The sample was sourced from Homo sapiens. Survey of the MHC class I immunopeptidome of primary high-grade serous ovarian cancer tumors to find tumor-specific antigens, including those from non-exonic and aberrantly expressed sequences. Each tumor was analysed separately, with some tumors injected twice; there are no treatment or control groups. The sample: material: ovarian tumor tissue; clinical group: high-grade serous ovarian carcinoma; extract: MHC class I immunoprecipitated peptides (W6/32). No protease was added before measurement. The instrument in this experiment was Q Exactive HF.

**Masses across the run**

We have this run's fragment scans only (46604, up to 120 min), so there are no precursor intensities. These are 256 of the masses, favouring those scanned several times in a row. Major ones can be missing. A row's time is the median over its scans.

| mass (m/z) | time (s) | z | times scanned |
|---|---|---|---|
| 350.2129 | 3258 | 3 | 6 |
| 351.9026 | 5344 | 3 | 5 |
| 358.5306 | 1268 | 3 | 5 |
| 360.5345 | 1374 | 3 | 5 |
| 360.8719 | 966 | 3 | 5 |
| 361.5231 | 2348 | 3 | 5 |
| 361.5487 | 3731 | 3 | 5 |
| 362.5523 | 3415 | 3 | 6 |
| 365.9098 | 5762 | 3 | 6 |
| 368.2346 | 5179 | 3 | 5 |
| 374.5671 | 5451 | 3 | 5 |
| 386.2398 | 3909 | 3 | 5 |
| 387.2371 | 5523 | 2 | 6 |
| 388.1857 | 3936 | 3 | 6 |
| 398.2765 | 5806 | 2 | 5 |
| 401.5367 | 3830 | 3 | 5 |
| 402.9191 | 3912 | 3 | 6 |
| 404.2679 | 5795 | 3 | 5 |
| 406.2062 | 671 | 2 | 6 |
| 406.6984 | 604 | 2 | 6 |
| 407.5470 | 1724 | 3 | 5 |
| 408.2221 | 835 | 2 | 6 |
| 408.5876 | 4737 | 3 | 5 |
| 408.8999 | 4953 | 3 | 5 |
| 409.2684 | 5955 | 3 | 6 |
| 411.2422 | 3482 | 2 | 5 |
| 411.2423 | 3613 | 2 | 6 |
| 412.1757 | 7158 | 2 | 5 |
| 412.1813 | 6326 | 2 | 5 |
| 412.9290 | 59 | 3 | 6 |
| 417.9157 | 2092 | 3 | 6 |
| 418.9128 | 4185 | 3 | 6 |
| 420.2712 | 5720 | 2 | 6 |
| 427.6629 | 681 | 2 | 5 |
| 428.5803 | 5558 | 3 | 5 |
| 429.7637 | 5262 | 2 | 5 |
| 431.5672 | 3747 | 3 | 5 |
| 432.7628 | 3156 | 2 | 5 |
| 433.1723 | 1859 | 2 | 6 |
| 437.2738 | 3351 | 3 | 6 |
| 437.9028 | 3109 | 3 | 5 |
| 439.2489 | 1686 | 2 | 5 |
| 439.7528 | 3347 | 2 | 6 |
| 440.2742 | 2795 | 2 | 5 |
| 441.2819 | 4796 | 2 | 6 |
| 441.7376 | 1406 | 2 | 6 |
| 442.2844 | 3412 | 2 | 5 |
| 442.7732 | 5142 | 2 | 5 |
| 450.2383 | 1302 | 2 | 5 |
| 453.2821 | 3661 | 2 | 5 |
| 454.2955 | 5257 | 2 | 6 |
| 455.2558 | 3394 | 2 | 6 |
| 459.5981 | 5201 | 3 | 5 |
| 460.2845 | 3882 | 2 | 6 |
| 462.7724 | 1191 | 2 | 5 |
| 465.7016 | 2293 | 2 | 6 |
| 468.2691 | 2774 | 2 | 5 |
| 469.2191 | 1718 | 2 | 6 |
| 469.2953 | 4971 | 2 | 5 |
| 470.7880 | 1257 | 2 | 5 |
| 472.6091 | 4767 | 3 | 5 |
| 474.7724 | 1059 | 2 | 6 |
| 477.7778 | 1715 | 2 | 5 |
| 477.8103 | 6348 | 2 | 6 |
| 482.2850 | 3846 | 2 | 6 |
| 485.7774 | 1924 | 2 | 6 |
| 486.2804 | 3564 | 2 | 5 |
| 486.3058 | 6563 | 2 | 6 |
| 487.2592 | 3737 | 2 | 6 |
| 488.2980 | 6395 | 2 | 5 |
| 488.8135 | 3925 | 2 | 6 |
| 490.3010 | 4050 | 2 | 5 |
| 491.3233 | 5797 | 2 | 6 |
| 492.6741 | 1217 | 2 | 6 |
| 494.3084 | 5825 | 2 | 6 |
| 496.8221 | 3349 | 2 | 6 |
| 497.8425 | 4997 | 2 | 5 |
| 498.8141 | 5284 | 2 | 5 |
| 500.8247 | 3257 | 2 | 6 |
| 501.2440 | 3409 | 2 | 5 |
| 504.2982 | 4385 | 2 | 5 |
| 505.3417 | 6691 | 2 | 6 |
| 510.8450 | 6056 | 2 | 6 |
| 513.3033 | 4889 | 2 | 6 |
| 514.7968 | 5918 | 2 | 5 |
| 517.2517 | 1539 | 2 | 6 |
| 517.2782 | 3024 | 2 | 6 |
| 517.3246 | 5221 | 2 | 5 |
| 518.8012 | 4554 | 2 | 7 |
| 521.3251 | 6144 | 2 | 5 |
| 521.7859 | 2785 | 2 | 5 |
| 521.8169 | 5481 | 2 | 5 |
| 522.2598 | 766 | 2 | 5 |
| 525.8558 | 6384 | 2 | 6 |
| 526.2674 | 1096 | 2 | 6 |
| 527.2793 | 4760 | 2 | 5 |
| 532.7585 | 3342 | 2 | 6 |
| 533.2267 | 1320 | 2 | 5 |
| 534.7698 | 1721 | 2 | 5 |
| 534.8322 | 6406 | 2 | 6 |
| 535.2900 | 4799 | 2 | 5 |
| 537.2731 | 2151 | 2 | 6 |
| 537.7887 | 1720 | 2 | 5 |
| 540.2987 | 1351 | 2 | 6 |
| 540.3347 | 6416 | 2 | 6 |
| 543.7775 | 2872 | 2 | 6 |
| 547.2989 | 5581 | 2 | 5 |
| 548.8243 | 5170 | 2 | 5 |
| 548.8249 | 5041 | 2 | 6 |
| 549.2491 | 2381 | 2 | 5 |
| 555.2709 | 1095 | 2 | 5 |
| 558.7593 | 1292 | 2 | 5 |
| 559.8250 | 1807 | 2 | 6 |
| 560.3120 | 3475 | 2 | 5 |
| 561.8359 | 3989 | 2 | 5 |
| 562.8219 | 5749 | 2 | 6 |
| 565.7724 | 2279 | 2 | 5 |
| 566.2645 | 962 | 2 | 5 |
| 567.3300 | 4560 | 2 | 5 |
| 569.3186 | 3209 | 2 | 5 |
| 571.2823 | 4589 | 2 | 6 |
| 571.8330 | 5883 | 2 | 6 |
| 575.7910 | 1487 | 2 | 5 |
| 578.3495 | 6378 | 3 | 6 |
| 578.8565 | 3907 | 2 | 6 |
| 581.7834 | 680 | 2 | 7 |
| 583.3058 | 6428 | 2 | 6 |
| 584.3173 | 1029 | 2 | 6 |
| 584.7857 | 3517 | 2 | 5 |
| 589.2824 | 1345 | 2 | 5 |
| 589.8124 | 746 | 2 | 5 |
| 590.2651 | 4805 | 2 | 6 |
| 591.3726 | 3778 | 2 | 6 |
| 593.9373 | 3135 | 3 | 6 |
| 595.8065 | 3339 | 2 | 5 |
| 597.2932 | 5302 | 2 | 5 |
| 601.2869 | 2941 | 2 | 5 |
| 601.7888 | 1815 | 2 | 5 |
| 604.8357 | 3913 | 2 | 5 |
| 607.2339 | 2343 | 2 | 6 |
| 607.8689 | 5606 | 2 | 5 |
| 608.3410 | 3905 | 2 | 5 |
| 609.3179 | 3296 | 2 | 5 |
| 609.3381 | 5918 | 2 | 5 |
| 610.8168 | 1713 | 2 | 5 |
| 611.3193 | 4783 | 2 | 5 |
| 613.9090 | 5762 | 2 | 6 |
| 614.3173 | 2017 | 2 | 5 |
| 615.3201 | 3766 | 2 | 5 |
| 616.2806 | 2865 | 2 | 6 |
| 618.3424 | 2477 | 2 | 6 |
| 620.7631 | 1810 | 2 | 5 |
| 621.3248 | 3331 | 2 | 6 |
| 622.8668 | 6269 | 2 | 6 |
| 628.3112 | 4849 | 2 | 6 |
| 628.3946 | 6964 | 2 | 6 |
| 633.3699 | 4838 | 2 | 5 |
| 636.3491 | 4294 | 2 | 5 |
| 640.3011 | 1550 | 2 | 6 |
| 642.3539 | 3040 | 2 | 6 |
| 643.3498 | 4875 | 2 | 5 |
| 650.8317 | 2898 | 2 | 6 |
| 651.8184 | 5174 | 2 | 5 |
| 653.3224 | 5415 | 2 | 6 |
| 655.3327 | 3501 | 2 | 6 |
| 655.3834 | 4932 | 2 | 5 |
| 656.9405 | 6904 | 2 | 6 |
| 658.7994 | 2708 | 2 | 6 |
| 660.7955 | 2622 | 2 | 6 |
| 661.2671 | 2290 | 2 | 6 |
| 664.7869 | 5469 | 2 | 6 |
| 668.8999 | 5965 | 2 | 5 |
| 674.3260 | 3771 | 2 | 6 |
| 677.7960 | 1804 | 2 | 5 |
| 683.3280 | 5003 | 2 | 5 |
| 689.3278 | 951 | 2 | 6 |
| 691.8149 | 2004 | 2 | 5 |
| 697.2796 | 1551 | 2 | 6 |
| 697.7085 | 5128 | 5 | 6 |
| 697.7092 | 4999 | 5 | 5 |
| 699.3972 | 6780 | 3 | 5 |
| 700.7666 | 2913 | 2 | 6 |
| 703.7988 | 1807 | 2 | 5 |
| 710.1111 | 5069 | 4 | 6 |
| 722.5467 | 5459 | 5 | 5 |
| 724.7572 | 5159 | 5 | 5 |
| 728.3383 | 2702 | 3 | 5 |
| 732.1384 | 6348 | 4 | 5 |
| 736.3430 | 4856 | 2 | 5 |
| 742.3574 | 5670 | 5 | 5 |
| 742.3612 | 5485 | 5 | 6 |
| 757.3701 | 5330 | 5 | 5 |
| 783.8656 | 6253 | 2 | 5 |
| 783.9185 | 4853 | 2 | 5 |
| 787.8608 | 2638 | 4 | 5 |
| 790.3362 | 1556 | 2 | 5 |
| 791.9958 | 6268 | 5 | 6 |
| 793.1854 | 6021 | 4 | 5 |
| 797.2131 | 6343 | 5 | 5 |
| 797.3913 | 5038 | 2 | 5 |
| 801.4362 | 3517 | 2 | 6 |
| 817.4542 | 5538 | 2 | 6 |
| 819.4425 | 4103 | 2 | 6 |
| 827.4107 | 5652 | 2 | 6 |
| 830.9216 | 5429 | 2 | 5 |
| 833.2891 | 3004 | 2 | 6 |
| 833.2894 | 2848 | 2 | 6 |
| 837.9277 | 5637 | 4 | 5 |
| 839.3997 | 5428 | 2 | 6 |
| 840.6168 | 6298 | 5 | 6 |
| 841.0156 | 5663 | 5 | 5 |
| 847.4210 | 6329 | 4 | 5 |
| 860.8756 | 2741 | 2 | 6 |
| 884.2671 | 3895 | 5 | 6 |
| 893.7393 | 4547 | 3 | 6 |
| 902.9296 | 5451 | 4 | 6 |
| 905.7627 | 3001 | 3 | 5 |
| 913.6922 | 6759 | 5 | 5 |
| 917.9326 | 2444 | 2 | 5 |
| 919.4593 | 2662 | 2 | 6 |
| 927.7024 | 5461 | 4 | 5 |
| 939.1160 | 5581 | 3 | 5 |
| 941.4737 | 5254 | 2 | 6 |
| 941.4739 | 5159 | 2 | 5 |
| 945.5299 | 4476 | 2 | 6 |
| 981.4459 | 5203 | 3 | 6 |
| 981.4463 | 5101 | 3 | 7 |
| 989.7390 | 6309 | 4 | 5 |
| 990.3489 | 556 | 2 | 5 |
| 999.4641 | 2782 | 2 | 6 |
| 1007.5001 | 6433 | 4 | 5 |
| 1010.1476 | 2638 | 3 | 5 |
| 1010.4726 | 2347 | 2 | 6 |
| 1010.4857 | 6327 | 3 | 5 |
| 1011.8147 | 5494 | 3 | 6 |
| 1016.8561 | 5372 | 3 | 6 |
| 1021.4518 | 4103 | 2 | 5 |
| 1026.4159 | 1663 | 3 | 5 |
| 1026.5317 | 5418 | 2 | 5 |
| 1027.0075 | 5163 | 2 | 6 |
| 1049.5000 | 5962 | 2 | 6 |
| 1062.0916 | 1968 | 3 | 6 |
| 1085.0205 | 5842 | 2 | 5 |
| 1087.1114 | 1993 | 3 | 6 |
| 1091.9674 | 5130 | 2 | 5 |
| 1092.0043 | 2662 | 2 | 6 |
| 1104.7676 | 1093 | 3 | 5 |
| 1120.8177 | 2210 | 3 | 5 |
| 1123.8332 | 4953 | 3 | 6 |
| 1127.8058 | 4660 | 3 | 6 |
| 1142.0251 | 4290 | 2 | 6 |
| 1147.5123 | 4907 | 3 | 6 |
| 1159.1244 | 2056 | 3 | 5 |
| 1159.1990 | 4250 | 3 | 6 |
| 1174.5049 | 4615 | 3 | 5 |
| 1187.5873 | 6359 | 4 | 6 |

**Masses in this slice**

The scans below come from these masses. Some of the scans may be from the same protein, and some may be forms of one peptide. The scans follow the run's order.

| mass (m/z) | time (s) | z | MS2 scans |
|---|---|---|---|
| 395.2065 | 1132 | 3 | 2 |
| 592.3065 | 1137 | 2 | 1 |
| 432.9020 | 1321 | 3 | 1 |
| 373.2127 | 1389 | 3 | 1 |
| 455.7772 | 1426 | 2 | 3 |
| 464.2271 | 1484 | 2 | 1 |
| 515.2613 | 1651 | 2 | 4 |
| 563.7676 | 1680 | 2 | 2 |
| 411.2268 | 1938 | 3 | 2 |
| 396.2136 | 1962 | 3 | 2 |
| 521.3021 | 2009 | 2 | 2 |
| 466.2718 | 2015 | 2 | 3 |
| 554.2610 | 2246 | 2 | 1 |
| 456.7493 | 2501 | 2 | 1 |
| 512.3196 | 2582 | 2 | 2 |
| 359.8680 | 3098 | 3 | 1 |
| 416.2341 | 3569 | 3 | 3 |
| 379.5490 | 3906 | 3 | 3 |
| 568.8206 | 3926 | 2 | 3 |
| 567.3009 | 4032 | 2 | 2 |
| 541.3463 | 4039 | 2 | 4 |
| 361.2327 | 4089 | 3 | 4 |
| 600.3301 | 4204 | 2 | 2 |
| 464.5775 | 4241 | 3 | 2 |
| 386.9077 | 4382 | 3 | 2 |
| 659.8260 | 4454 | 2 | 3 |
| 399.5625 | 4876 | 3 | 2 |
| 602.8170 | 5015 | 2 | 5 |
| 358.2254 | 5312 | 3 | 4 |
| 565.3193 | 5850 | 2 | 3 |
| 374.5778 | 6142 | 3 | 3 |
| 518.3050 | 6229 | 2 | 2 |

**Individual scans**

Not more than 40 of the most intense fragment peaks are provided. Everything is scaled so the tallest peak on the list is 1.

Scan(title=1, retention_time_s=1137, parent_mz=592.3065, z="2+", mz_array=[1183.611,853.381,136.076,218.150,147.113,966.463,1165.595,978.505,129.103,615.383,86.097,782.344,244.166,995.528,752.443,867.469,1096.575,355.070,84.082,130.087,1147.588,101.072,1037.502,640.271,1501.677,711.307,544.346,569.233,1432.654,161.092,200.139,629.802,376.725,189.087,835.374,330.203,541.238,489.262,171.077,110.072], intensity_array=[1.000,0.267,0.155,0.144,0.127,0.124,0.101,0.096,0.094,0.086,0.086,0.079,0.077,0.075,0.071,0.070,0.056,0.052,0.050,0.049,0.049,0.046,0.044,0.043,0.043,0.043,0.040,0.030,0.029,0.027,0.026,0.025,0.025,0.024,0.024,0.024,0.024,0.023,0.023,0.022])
Matched peaks: 147.113: y1 | 218.150: y2 | 544.346: y6 | 615.383: y7 | 752.443: y8 | 376.725: y8++ | 867.469: y9 | 995.528: y10 | 1096.575: y11 | 189.087: b2 | 569.233: b5 | 640.271: b6 | 711.307: b7 | 782.344: b8 | 853.381: b9 | 966.463: b10 | 1037.502: b11 | 129.103: y1-H2O | 130.087: y1-NH3 | 200.139: y2-H2O | 978.505: y10-NH3 | 489.262: y10-H2O++ | 171.077: b2-H2O | 835.374: b9-H2O | 161.092: a2 | 541.238: a5 | 1183.611: precursor | 84.082: imm. K-NH3 | 86.097: imm. L/I | 101.072: imm. Q | 110.072: imm. H
Ranked matches:
1. STQDHAAAAIAK, 0.99

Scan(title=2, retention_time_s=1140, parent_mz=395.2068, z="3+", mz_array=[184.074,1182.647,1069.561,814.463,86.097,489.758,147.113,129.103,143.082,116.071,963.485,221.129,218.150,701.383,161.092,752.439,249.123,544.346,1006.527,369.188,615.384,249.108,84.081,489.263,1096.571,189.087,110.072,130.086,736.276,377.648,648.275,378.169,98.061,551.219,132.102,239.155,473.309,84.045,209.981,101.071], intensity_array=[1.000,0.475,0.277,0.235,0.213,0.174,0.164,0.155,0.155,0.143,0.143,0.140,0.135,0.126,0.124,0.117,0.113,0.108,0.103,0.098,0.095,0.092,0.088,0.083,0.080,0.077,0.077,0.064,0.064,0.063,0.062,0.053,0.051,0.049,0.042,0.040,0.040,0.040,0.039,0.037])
Same neutral mass as scan 1, at another charge and at about the same time. The peaks in common include that scan's b2, y1, y2, y6, y7, y8 and y11.
Matched peaks: 147.113: y1 | 218.150: y2 | 473.309: y5 | 544.346: y6 | 615.384: y7 | 752.439: y8 | 1096.571: y11 | 189.087: b2 | 129.103: y1-H2O | 130.086: y1-NH3 | 489.263: y10-H2O++ | 489.758: y10-NH3++ | 551.219: b5-H2O | 161.092: a2 | 84.045: imm. Q-NH3 | 84.081: imm. K-NH3 | 86.097: imm. L/I | 101.071: imm. Q | 110.072: imm. H
Ranked matches:
1. STQDHAAAAIAK, 0.99

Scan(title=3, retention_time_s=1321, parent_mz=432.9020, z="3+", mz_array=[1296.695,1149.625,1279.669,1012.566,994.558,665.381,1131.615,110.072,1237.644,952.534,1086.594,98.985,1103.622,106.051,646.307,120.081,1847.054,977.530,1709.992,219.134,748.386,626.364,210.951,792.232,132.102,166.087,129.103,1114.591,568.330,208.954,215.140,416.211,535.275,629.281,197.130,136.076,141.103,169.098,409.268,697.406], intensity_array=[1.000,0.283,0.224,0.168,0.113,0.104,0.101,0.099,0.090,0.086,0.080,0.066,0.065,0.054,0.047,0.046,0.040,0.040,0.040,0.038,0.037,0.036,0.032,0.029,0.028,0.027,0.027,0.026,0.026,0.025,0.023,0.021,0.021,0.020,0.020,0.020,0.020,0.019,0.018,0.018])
Matched peaks: 166.087: y1 | 994.558: b8 | 1131.615: b9 | 409.268: b3-NH3 | 977.530: b8-NH3 | 1114.591: b9-NH3 | 1103.622: a9 | 1296.695: precursor | 110.072: imm. H | 120.081: imm. F
Ranked matches:
1. RLRPGEERHF, 0.60
2. another sequence or form, 0.40

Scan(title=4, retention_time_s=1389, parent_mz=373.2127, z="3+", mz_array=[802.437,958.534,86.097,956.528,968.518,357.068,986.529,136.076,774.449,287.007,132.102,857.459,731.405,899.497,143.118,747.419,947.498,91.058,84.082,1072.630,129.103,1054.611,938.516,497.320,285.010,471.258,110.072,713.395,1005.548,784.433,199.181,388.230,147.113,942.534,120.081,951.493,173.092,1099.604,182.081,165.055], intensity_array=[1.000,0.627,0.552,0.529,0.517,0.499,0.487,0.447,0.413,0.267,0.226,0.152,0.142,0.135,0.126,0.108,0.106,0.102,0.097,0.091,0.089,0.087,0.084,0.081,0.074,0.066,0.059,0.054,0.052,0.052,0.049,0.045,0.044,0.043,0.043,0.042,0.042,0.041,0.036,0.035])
Matched peaks: 132.102: y1 | 731.405: b6 | 802.437: b7 | 899.497: b8 | 986.529: b9 | 713.395: b6-H2O | 784.433: b7-H2O | 968.518: b9-H2O | 774.449: a7 | 958.534: a9 | 86.097: imm. L/I | 110.072: imm. H
Ranked matches:
1. RPRPHSAPSL, 0.90

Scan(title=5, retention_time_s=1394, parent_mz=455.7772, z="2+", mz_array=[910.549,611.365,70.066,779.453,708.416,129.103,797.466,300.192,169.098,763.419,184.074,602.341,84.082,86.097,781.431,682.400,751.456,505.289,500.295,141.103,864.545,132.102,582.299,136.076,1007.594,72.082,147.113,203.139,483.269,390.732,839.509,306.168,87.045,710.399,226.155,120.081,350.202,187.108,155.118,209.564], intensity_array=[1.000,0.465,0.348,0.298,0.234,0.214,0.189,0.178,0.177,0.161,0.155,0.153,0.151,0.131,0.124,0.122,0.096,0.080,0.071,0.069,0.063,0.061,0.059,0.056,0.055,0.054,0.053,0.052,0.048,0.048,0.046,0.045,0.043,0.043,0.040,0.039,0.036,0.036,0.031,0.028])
Matched peaks: 132.102: y1 | 203.139: y2 | 300.192: y3 | 839.509: y8 | 169.098: b2 | 483.269: b5 | 611.365: b6 | 708.416: b7 | 779.453: b8 | 141.103: a2 | 751.456: a8 | 910.549: precursor | 70.066: imm. P | 84.082: imm. K-NH3 | 86.097: imm. L/I
Ranked matches:
1. APRSAKPAL, 0.99

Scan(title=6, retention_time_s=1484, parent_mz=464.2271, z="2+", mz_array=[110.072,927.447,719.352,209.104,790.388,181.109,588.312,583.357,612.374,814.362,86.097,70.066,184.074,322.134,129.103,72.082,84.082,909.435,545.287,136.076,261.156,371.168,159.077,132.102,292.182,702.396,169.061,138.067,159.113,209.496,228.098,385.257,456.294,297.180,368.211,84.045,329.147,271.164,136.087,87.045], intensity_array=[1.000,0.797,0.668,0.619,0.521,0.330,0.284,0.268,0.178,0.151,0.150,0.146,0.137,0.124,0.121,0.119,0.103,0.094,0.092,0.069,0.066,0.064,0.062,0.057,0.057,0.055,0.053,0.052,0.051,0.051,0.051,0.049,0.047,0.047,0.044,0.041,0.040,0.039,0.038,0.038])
Matched peaks: 132.102: y1 | 588.312: y6 | 719.352: y7 | 790.388: y8 | 209.104: b2 | 322.134: b3-H2O | 181.109: a2 | 927.447: precursor | 84.045: imm. E-H2O | 86.097: imm. L/I | 110.072: imm. H
Ranked matches:
1. HAMGGREGL, 0.99

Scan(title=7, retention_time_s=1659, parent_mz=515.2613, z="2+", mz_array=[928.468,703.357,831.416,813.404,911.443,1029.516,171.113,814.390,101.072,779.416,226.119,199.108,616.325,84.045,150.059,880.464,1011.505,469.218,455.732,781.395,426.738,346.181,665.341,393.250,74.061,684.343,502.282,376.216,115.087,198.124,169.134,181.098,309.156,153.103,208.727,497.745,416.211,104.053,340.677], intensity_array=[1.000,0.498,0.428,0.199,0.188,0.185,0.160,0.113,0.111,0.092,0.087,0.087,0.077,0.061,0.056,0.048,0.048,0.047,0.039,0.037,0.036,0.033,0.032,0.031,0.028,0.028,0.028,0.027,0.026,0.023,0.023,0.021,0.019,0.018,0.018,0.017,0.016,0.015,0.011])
Matched peaks: 150.059: y1 | 346.181: y3 | 502.282: y4 | 616.325: y5 | 703.357: y6 | 831.416: y7 | 416.211: y7++ | 928.468: y8 | 199.108: b2 | 684.343: b6 | 781.395: b7 | 880.464: b8 | 813.404: y7-H2O | 814.390: y7-NH3 | 911.443: y8-NH3 | 455.732: y8-H2O++ | 181.098: b2-H2O | 309.156: b3-H2O | 74.061: a1 | 171.113: a2 | 1029.516: precursor | 198.124: internal-PQ-CO | 226.119: internal-PQ | 84.045: imm. Q-NH3 | 101.072: imm. Q | 104.053: imm. M
Ranked matches:
1. TPQSNRPVM, 0.99

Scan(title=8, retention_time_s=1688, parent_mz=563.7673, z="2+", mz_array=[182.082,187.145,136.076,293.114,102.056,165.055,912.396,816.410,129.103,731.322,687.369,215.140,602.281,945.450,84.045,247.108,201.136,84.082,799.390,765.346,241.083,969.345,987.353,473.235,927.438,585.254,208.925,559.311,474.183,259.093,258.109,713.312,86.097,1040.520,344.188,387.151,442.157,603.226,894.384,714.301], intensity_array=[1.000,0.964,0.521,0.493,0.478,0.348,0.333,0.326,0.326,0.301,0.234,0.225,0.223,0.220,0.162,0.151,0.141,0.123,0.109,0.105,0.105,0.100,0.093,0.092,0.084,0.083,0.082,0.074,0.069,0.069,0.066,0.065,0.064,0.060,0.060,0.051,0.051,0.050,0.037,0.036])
Matched peaks: 182.082: y1 | 912.396: y7 | 215.140: b2 | 559.311: b5 | 687.369: b6 | 344.188: b6++ | 816.410: b7 | 945.450: b8 | 473.235: b8++ | 293.114: y2-H2O | 894.384: y7-H2O | 799.390: b7-NH3 | 927.438: b8-H2O | 187.145: a2 | 241.083: internal-EE-H2O | 258.109: internal-EQ | 259.093: internal-EE | 387.151: internal-EQE | 474.183: internal-SEQE | 84.045: imm. E-H2O | 84.082: imm. K-NH3 | 86.097: imm. L/I | 102.056: imm. E | 136.076: imm. Y
Ranked matches:
1. TLKSEQEEY, 0.99

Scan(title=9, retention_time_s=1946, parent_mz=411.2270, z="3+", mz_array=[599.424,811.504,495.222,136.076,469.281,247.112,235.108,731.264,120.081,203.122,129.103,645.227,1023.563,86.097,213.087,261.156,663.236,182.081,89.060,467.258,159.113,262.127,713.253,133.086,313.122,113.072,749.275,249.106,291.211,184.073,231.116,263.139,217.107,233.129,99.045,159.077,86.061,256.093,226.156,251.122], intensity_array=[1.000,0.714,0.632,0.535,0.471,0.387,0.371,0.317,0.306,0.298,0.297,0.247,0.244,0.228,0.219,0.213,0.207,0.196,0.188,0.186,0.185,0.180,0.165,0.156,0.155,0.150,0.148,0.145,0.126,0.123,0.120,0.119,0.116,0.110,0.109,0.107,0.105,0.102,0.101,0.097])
Matched peaks: 599.424: y5 | 811.504: y7 | 159.077: b2 | 129.103: y1-H2O | 256.093: b3-H2O | 120.081: imm. F
Ranked matches:
1. GTDFPDPKVKK, 0.90

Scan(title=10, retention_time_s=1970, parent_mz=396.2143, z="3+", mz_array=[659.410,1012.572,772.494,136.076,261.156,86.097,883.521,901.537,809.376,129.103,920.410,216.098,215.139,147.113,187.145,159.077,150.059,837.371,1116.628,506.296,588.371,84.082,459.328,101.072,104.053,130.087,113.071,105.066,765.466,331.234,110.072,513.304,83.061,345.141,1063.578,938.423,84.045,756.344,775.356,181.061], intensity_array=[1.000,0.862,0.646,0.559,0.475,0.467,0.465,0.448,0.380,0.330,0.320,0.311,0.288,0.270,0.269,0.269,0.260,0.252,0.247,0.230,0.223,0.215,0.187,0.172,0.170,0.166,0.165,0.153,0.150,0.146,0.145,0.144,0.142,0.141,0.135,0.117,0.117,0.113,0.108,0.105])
Matched peaks: none
Ranked matches: none found

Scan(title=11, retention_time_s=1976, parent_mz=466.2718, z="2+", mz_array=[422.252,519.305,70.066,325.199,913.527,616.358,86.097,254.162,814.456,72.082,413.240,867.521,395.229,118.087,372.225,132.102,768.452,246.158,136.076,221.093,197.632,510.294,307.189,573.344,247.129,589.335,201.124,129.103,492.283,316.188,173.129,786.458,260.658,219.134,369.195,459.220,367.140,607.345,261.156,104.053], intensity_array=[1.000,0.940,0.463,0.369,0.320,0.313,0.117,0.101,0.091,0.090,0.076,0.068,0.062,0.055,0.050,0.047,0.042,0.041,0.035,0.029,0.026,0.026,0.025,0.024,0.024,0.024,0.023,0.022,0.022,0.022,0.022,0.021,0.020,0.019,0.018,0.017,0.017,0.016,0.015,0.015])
Matched peaks: 118.087: y1 | 219.134: y2 | 316.188: y3 | 413.240: y4 | 510.294: y5 | 607.345: y6 | 254.162: b2 | 325.199: b3 | 422.252: b4 | 519.305: b5 | 616.358: b6 | 814.456: b8 | 201.124: y2-H2O | 395.229: y4-H2O | 492.283: y5-H2O | 589.335: y6-H2O | 307.189: b3-H2O | 70.066: imm. P | 72.082: imm. V
Ranked matches:
1. RPAPPPPTV, 0.99

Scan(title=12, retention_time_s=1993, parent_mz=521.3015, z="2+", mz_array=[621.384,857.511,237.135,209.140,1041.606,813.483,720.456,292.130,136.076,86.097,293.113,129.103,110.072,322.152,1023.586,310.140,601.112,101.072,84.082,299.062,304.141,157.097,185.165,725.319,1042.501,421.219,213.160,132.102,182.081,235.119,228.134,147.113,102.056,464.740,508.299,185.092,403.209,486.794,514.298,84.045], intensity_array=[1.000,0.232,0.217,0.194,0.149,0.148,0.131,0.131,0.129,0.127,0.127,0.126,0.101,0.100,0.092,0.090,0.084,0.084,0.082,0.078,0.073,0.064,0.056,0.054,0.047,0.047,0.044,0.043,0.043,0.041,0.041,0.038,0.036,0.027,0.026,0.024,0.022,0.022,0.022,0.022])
Matched peaks: 132.102: y1 | 621.384: y5 | 720.456: y6 | 857.511: y7 | 185.092: b2 | 322.152: b3 | 421.219: b4 | 213.160: y2-H2O | 304.141: b3-H2O | 403.209: b4-H2O | 157.097: a2 | 209.140: internal-HV-CO | 235.119: internal-PH | 237.135: internal-HV | 86.097: imm. L/I | 110.072: imm. H
Ranked matches:
1. SPHVPHRVL, 0.99

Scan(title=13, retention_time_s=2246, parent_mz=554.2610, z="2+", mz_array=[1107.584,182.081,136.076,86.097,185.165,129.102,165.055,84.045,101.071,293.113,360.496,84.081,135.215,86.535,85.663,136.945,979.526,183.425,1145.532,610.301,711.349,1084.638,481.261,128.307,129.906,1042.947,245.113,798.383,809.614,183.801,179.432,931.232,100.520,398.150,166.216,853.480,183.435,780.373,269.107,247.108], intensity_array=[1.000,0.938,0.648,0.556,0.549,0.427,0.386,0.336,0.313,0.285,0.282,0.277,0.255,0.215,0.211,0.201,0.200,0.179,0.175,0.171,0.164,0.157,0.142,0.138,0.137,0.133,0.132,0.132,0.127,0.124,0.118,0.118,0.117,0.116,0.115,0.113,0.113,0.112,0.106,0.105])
Matched peaks: 182.081: y1 | 481.261: b4 | 610.301: b5 | 711.349: b6 | 798.383: b7 | 293.113: y2-NH3 | 780.373: b7-H2O | 185.165: a2 | 398.150: internal-MHE | 84.045: imm. E-H2O | 86.097: imm. L/I | 101.071: imm. Q | 136.076: imm. Y
Ranked matches:
1. VIMHETSQY, 0.99

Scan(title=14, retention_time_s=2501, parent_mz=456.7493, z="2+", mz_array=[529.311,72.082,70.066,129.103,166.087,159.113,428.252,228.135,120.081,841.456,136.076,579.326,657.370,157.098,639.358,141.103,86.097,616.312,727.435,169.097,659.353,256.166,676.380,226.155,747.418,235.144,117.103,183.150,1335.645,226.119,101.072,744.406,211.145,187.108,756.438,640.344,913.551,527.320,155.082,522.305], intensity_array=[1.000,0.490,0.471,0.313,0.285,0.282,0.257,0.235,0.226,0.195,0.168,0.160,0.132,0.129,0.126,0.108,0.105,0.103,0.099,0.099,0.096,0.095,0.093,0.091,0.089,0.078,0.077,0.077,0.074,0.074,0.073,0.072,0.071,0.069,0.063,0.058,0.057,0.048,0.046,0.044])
Matched peaks: 166.087: y1 | 616.312: y6 | 744.406: y7 | 841.456: y8 | 169.097: b2 | 522.305: b5 | 579.326: b6 | 676.380: b7 | 747.418: b8 | 659.353: b7-NH3 | 141.103: a2 | 226.119: internal-GPA | 70.066: imm. P | 101.072: imm. Q | 120.081: imm. F
Ranked matches:
1. APKPQGPAF, 0.99
Further peaks fit a co-eluting peptide: GVVQPGRSL (2+, m/z 456.77): 157.098: b2 | 256.166: b3 | 529.311: y5 | 657.370: y6 | 756.438: y7

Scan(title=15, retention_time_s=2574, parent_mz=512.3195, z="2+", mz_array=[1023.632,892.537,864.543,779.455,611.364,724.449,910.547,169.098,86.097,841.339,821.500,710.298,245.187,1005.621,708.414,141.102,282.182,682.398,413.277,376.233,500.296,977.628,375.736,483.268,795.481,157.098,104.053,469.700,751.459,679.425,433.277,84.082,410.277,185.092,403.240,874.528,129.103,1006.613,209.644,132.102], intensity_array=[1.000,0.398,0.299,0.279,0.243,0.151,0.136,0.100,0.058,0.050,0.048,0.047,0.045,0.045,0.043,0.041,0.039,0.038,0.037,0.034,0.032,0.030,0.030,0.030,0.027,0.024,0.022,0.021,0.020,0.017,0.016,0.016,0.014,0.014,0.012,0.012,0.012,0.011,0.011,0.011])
Relative to scan 5, this peptide measures about 113.08 Da heavier. Shared peaks include scan 5's b2, b5, b6, b7, b8 and y1. Shifted by that mass: scan 5's y3 to 413.277 (y4 here).
Matched peaks: 132.102: y1 | 245.187: y2 | 413.277: y4 | 169.098: b2 | 483.268: b5 | 611.364: b6 | 708.414: b7 | 779.455: b8 | 892.537: b9 | 874.528: b9-H2O | 141.102: a2 | 751.459: a8 | 864.543: a9 | 1023.632: precursor | 282.182: internal-PAL | 410.277: internal-KPAL | 84.082: imm. K-NH3 | 86.097: imm. L/I
Ranked matches:
1. APRSAKPALL, 0.99

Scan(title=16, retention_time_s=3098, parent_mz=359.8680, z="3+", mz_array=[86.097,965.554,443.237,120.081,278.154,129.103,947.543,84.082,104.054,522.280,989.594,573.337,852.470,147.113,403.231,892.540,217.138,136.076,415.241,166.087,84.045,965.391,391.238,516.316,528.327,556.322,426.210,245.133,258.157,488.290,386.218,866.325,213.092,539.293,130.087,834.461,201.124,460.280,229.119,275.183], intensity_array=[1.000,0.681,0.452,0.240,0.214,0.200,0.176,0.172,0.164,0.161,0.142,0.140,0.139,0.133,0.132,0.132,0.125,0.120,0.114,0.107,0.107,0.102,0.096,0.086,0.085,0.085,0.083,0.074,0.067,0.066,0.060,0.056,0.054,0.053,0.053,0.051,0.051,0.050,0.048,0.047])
Matched peaks: 147.113: y1 | 278.154: y2 | 391.238: y3 | 522.280: y4 | 258.157: b2 | 386.218: b3 | 443.237: b4 | 556.322: b5 | 129.103: y1-H2O | 130.087: y1-NH3 | 426.210: b4-NH3 | 539.293: b5-NH3 | 415.241: a4 | 528.327: a5 | 217.138: internal-LM-CO | 245.133: internal-LM | 84.045: imm. Q-NH3 | 84.082: imm. K-NH3 | 86.097: imm. L/I | 104.054: imm. M
Ranked matches:
1. RTQGLMIMK, 0.99

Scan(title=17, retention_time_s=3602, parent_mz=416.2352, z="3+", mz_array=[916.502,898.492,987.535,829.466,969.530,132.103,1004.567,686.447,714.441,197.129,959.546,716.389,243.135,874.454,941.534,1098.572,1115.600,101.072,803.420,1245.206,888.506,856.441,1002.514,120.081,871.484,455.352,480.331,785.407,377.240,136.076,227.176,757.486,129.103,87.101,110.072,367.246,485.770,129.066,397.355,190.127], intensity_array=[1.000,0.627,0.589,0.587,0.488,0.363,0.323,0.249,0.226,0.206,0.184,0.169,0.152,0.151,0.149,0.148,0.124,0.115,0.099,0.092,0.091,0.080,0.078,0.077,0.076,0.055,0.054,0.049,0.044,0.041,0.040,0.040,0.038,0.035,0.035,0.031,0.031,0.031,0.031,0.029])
Matched peaks: 132.103: y1 | 367.246: b3 | 480.331: b4 | 714.441: b6 | 829.466: b7 | 916.502: b8 | 987.535: b9 | 1115.600: b10 | 243.135: y2-NH3 | 898.492: b8-H2O | 969.530: b9-H2O | 1098.572: b10-NH3 | 686.447: a6 | 888.506: a8 | 959.546: a9 | 716.389: internal-PRLPHD | 101.072: imm. Q | 110.072: imm. H
Ranked matches:
1. LPRLPHDSAQL, 0.99

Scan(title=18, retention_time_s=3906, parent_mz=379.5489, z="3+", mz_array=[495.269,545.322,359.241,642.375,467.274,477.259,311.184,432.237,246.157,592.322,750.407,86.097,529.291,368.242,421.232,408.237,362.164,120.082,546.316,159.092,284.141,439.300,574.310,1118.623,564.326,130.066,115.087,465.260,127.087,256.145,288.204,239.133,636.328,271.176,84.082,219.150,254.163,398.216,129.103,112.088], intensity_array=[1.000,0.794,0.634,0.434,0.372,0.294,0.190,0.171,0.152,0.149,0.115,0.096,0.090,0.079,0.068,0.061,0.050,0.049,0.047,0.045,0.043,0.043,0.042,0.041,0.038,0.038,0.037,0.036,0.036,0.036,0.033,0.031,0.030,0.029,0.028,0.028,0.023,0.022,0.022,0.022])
Matched peaks: 288.204: y2 | 359.241: y3 | 545.322: y4 | 642.375: y5 | 311.184: b3 | 408.237: b4 | 495.269: b5 | 592.322: b6 | 271.176: y2-NH3 | 477.259: b5-H2O | 239.133: b5-H2O++ | 574.310: b6-H2O | 127.087: a2 | 467.274: a5 | 564.326: a6 | 254.163: internal-PR | 256.145: internal-PW-CO | 284.141: internal-PW | 86.097: imm. L/I | 112.088: imm. R-NH3 | 159.092: imm. W
Ranked matches:
1. GPRPSPWARL, 0.99

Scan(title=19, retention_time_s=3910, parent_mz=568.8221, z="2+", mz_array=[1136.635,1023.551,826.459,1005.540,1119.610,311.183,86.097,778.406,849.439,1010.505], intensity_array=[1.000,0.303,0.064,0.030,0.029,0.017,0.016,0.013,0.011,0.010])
Matched peaks: 826.459: y7 | 311.183: b3 | 778.406: b7 | 849.439: b8 | 1005.540: b9 | 1136.635: precursor | 86.097: imm. L/I
Ranked matches:
1. GPRPSPWARL, 0.90

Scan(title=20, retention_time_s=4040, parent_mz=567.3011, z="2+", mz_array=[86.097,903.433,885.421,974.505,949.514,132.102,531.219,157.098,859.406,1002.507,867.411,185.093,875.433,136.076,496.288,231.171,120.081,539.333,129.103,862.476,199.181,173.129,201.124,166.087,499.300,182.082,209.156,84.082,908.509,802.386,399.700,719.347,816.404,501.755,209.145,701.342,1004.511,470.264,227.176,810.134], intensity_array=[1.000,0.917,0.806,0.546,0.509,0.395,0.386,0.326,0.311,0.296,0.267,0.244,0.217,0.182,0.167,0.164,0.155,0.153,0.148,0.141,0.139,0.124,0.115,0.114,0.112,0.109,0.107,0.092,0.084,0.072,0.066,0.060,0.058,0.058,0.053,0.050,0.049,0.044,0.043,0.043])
Matched peaks: 132.102: y1 | 231.171: y2 | 862.476: y7 | 949.514: y8 | 185.093: b2 | 701.342: b6 | 802.386: b7 | 903.433: b8 | 1002.507: b9 | 501.755: b9++ | 885.421: b8-H2O | 157.098: a2 | 875.433: a8 | 974.505: a9 | 173.129: internal-TV-CO | 201.124: internal-TV | 86.097: imm. L/I
Ranked matches:
1. SPSWRSTTVL, 0.99

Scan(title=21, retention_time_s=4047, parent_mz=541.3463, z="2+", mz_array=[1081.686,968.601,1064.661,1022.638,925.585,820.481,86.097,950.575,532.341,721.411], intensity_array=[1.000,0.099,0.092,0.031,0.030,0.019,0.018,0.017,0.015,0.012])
Matched peaks: 925.585: y8 | 950.575: b8 | 721.411: b6-NH3 | 820.481: b7-NH3 | 532.341: precursor-H2O++ | 1081.686: precursor | 86.097: imm. L/I
Ranked matches:
1. RPQLRSVLL, 0.90

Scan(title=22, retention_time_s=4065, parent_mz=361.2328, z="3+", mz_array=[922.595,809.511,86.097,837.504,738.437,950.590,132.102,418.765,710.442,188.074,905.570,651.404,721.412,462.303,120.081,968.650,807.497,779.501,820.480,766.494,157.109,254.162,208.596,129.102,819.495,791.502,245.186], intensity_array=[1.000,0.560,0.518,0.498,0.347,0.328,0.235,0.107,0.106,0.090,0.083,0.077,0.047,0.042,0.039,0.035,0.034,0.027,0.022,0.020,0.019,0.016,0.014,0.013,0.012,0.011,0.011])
Matched peaks: 132.102: y1 | 245.186: y2 | 254.162: b2 | 651.404: b5 | 738.437: b6 | 837.504: b7 | 950.590: b8 | 721.412: b6-NH3 | 819.495: b7-H2O | 820.480: b7-NH3 | 710.442: a6 | 809.511: a7 | 922.595: a8 | 86.097: imm. L/I
Ranked matches:
1. RPQLRSVLL, 0.99

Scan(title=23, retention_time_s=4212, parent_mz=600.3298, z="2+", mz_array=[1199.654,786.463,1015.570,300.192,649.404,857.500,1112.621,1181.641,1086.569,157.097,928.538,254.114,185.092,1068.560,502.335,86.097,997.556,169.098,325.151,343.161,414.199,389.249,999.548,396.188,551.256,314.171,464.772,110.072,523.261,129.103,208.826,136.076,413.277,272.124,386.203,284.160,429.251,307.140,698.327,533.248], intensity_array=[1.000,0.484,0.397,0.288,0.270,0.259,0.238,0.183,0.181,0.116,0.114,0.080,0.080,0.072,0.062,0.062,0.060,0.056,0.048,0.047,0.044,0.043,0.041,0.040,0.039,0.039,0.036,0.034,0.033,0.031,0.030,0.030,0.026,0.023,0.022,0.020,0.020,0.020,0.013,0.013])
Matched peaks: 389.249: y3 | 502.335: y4 | 649.404: y5 | 786.463: y6 | 857.500: y7 | 429.251: y7++ | 928.538: y8 | 464.772: y8++ | 1015.570: y9 | 1112.621: y10 | 185.092: b2 | 272.124: b3 | 343.161: b4 | 414.199: b5 | 551.256: b6 | 698.327: b7 | 1068.560: b10 | 997.556: y9-H2O | 254.114: b3-H2O | 325.151: b4-H2O | 396.188: b5-H2O | 533.248: b6-H2O | 157.097: a2 | 386.203: a5 | 523.261: a6 | 1199.654: precursor | 86.097: imm. L/I | 110.072: imm. H
Ranked matches:
1. SPSAAHFITRL, 0.99

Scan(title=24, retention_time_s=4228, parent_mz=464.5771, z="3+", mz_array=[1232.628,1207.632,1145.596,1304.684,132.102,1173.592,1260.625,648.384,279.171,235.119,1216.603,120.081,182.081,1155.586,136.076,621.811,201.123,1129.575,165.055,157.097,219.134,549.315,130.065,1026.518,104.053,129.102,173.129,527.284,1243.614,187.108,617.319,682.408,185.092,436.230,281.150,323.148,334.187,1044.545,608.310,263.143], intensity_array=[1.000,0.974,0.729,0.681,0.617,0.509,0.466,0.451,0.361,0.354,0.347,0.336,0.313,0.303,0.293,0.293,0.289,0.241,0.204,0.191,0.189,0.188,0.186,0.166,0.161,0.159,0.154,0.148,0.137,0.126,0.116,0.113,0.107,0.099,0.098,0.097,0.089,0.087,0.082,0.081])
Matched peaks: 132.102: y1 | 219.134: y2 | 1207.632: y9 | 1304.684: y10 | 185.092: b2 | 1173.592: b9 | 1260.625: b10 | 201.123: y2-H2O | 1155.586: b9-H2O | 621.811: b10-H2O++ | 157.097: a2 | 1145.596: a9 | 1232.628: a10 | 120.081: imm. F
Ranked matches:
1. SPFNRRQWTSL, 0.90

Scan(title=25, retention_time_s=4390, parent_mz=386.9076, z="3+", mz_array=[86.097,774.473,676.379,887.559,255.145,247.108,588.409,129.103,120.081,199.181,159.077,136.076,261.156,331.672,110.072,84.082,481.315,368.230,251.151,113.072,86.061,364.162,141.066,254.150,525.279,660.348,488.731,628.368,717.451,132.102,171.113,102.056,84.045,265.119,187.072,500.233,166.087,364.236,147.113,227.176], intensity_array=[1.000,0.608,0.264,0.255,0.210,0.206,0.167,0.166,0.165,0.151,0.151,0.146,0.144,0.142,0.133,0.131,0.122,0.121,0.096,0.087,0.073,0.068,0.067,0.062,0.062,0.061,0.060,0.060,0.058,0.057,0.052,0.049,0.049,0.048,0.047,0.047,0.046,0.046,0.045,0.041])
Matched peaks: 147.113: y1 | 588.409: y5 | 717.451: y6 | 774.473: y7 | 887.559: y8 | 159.077: b2 | 129.103: y1-H2O | 141.066: b2-H2O | 254.150: b3-H2O | 171.113: internal-LG | 187.072: internal-GE | 199.181: internal-LL-CO | 227.176: internal-LL | 84.045: imm. E-H2O | 84.082: imm. K-NH3 | 86.097: imm. L/I | 102.056: imm. E
Ranked matches:
1. GTLLGESLKLK, 0.99

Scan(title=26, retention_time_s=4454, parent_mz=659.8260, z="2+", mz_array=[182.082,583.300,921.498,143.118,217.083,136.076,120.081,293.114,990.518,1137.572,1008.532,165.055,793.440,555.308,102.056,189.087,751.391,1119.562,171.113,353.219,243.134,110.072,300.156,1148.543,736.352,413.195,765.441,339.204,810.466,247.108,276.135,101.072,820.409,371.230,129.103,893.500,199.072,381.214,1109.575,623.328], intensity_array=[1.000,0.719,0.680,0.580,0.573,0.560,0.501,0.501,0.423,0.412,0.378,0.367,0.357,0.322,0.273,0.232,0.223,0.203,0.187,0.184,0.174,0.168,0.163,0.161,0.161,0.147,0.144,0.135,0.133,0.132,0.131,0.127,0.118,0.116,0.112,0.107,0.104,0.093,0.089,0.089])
Matched peaks: 182.082: y1 | 736.352: y6 | 1148.543: y9 | 171.113: b2 | 583.300: b5 | 793.440: b7 | 921.498: b8 | 1008.532: b9 | 1137.572: b10 | 293.114: y2-H2O | 990.518: b9-H2O | 1119.562: b10-H2O | 143.118: a2 | 555.308: a5 | 765.441: a7 | 893.500: a8 | 1109.575: a10 | 189.087: internal-SE-CO | 199.072: internal-SE-H2O | 217.083: internal-SE | 276.135: internal-FQ | 339.204: internal-PLQ | 413.195: internal-FQH | 101.072: imm. Q | 102.056: imm. E | 110.072: imm. H | 120.081: imm. F | 136.076: imm. Y
Ranked matches:
1. GLFQHPLQSEY, 0.99

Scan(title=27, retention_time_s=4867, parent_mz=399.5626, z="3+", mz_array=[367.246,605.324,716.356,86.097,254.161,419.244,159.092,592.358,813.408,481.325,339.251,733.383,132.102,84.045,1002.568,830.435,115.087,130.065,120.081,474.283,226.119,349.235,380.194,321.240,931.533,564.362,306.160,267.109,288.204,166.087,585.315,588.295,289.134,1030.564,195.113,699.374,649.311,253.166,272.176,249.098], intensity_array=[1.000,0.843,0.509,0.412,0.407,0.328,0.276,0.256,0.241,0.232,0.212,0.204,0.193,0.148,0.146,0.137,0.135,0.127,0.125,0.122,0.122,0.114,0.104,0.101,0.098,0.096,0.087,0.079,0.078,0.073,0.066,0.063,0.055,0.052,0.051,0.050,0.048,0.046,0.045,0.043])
Matched peaks: 306.160: y2 | 419.244: y3 | 605.324: y4 | 733.383: y5 | 830.435: y6 | 254.161: b2 | 367.246: b3 | 592.358: b5 | 289.134: y2-NH3 | 588.295: y4-NH3 | 716.356: y5-NH3 | 813.408: y6-NH3 | 349.235: b3-H2O | 339.251: a3 | 564.362: a5 | 226.119: internal-PQ | 84.045: imm. Q-NH3 | 86.097: imm. L/I | 159.092: imm. W
Ranked matches:
1. RPIPQWIRM, 0.99

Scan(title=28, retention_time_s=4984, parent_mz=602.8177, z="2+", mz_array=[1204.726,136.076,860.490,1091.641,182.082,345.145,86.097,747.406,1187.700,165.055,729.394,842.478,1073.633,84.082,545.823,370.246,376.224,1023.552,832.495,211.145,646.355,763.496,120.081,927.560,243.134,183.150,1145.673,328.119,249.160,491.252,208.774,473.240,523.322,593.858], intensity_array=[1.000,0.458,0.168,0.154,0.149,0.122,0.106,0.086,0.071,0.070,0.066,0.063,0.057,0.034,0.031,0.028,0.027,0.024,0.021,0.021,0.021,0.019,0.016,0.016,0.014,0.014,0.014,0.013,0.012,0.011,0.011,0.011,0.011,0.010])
Matched peaks: 182.082: y1 | 345.145: y2 | 370.246: b3 | 646.355: b5 | 747.406: b6 | 860.490: b7 | 1023.552: b8 | 729.394: b6-H2O | 842.478: b7-H2O | 832.495: a7 | 491.252: internal-IFET | 84.082: imm. K-NH3 | 86.097: imm. L/I | 120.081: imm. F | 136.076: imm. Y
Ranked matches:
1. KQIFETIYY, 0.99

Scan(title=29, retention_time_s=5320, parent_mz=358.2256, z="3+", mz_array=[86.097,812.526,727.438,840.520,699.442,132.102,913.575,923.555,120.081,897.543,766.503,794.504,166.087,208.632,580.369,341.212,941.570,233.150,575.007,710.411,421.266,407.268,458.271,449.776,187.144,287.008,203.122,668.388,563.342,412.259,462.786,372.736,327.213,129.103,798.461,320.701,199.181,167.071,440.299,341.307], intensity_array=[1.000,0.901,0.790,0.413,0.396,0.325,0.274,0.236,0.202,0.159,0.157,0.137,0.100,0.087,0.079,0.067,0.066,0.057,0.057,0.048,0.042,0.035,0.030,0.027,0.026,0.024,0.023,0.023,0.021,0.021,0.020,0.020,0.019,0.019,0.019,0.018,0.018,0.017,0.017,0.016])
Matched peaks: 132.102: y1 | 233.150: y2 | 580.369: b5 | 727.438: b6 | 840.520: b7 | 941.570: b8 | 449.776: y8-H2O++ | 563.342: b5-NH3 | 710.411: b6-NH3 | 923.555: b8-H2O | 699.442: a6 | 812.526: a7 | 913.575: a8 | 327.213: internal-RGL | 86.097: imm. L/I | 120.081: imm. F
Ranked matches:
1. RPRGLFITI, 0.99

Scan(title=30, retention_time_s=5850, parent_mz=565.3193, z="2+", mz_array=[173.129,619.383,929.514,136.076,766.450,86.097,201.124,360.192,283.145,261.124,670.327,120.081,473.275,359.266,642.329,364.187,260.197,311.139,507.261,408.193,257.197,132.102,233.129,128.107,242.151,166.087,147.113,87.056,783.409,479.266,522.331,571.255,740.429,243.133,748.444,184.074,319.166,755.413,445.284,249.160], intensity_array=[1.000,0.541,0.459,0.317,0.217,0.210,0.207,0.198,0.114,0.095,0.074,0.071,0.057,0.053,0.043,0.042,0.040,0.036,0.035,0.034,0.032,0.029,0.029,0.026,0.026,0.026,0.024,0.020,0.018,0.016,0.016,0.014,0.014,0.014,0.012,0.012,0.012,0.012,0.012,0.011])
Matched peaks: 147.113: y1 | 260.197: y2 | 359.266: y3 | 522.331: y4 | 619.383: y5 | 766.450: y6 | 929.514: y7 | 201.124: b2 | 364.187: b3 | 173.129: a2 | 233.129: internal-PY-CO | 261.124: internal-PY | 283.145: internal-YF-CO | 311.139: internal-YF | 360.192: internal-PYV | 408.193: internal-YFP | 473.275: internal-PYVL | 507.261: internal-FPYV | 571.255: internal-YFPY | 86.097: imm. L/I | 120.081: imm. F | 136.076: imm. Y
Ranked matches:
1. SIYFPYVLK, 0.99

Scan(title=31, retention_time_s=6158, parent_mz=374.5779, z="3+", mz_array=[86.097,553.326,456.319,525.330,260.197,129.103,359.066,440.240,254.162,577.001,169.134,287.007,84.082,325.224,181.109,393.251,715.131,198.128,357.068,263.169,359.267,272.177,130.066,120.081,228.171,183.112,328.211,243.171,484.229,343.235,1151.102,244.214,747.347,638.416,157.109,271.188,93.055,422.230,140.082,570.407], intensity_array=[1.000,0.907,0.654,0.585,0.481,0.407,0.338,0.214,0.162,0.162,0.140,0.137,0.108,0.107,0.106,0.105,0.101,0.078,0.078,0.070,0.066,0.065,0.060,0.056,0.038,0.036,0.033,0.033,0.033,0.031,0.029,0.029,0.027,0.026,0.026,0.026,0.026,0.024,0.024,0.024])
Matched peaks: 260.197: y2 | 359.267: y3 | 456.319: y4 | 254.162: b2 | 440.240: b3 | 553.326: b4 | 243.171: y2-NH3 | 422.230: b3-H2O | 525.330: a4 | 228.171: internal-VK | 325.224: internal-PVK | 84.082: imm. K-NH3 | 86.097: imm. L/I
Ranked matches:
1. RPWLLPVKL, 0.99

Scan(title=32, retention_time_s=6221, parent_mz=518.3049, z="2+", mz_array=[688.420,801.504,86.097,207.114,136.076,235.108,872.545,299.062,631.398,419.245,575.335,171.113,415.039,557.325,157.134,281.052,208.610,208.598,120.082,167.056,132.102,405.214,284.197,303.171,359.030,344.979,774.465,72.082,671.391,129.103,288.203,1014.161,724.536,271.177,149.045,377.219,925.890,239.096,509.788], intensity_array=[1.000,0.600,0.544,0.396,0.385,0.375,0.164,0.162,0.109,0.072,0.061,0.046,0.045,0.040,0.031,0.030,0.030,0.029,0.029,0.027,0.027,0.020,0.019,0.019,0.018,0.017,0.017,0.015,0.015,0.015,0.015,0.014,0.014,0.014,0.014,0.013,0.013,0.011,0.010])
Matched peaks: 132.102: y1 | 288.203: y2 | 419.245: y3 | 631.398: y5 | 688.420: y6 | 801.504: y7 | 872.545: y8 | 235.108: b2 | 405.214: b4 | 271.177: y2-NH3 | 671.391: y6-NH3 | 207.114: a2 | 377.219: a4 | 509.788: precursor-NH3++ | 171.113: internal-IG | 284.197: internal-IGL | 72.082: imm. V | 86.097: imm. L/I | 136.076: imm. Y
Ranked matches:
1. YAIGLVMRL, 0.99

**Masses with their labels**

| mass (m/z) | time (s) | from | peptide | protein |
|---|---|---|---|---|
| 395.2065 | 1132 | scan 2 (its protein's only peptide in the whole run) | STQDHAAAAIAK | AHCY (rests on one peptide) |
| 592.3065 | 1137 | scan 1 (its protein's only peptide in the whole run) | STQDHAAAAIAK | AHCY (rests on one peptide) |
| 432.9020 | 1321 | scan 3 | RLRPGEERHF (uncertain) | ITGB4, if the peptide is right |
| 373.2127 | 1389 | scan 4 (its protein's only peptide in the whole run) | RPRPHSAPSL | MIIP (rests on one peptide) |
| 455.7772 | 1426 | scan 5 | APRSAKPAL | ITGB4 |
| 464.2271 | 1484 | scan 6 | HAMGGREGL | POLR2A |
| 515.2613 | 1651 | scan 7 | TPQSNRPVM | POLR2A |
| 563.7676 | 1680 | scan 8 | TLKSEQEEY | MYO1C |
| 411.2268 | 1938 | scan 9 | GTDFPDPKVKK | FBXO6 |
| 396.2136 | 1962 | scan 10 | no label | - |
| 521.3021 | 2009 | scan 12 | SPHVPHRVL | ITGB4 |
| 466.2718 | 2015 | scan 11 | RPAPPPPTV | ADAM15 |
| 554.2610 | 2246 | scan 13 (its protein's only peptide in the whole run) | VIMHETSQY | EPS8L2 (rests on one peptide) |
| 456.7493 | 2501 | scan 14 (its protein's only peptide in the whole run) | APKPQGPAF | DOK1 (rests on one peptide) |
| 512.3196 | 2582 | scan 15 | APRSAKPALL | ITGB4 |
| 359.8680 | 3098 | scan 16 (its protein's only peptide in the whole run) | RTQGLMIMK | RIPK1 (rests on one peptide) |
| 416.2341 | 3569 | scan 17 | LPRLPHDSAQL | ADAM15 |
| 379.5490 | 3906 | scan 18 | GPRPSPWARL | ITGB4 |
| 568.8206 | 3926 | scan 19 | GPRPSPWARL | ITGB4 |
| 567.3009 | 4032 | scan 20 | SPSWRSTTVL | MYO1C |
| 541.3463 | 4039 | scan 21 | RPQLRSVLL | ISOC2 |
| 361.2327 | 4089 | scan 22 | RPQLRSVLL | ISOC2 |
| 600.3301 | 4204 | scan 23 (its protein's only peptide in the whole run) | SPSAAHFITRL | NPEPL1 (rests on one peptide) |
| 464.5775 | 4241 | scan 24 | SPFNRRQWTSL | LIMA1 |
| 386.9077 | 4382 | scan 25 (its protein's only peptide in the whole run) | GTLLGESLKLK | TIPRL (rests on one peptide) |
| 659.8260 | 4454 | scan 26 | GLFQHPLQSEY | ITGB4 |
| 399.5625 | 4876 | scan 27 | RPIPQWIRM | RPL39 (or a close relative) |
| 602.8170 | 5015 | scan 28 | KQIFETIYY | RRM1 |
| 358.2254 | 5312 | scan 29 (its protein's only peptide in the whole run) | RPRGLFITI | ME3 (rests on one peptide) |
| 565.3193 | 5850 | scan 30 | SIYFPYVLK | HACD4 |
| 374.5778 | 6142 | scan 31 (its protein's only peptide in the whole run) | RPWLLPVKL | ARRDC3 (rests on one peptide) |
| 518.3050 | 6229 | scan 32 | YAIGLVMRL | HACD4 |

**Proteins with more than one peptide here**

- Scans 5, 12, 15, 18, 19 and 26: 5 peptides of Integrin beta-4 (ITGB4, P16144). These scans cover residues 3-12, 890-899, 1474-1482 and 1750-1760 of its 1822 residues. Scan 3 may belong here too.
- Scans 6 and 7: 2 peptides of DNA-directed RNA polymerase II subunit RPB1 (POLR2A, P24928). These scans cover residues 527-535 and 839-847 of its 1970 residues.
- Scans 8 and 20: 2 peptides of Unconventional myosin-Ic (MYO1C, O00159). These scans cover residues 408-417 and 453-461 of its 1063 residues.
- Scans 11 and 17: 2 peptides of Disintegrin and metalloproteinase domain-containing protein 15 (ADAM15, Q13444). These scans cover residues 293-303 and 850-858 of its 863 residues.
- Scans 30 and 32: 2 peptides of Very-long-chain (3R)-3-hydroxyacyl-CoA dehydratase 4 (HACD4, Q5VWC8). These scans cover residues 55-63 and 189-197 of its 232 residues.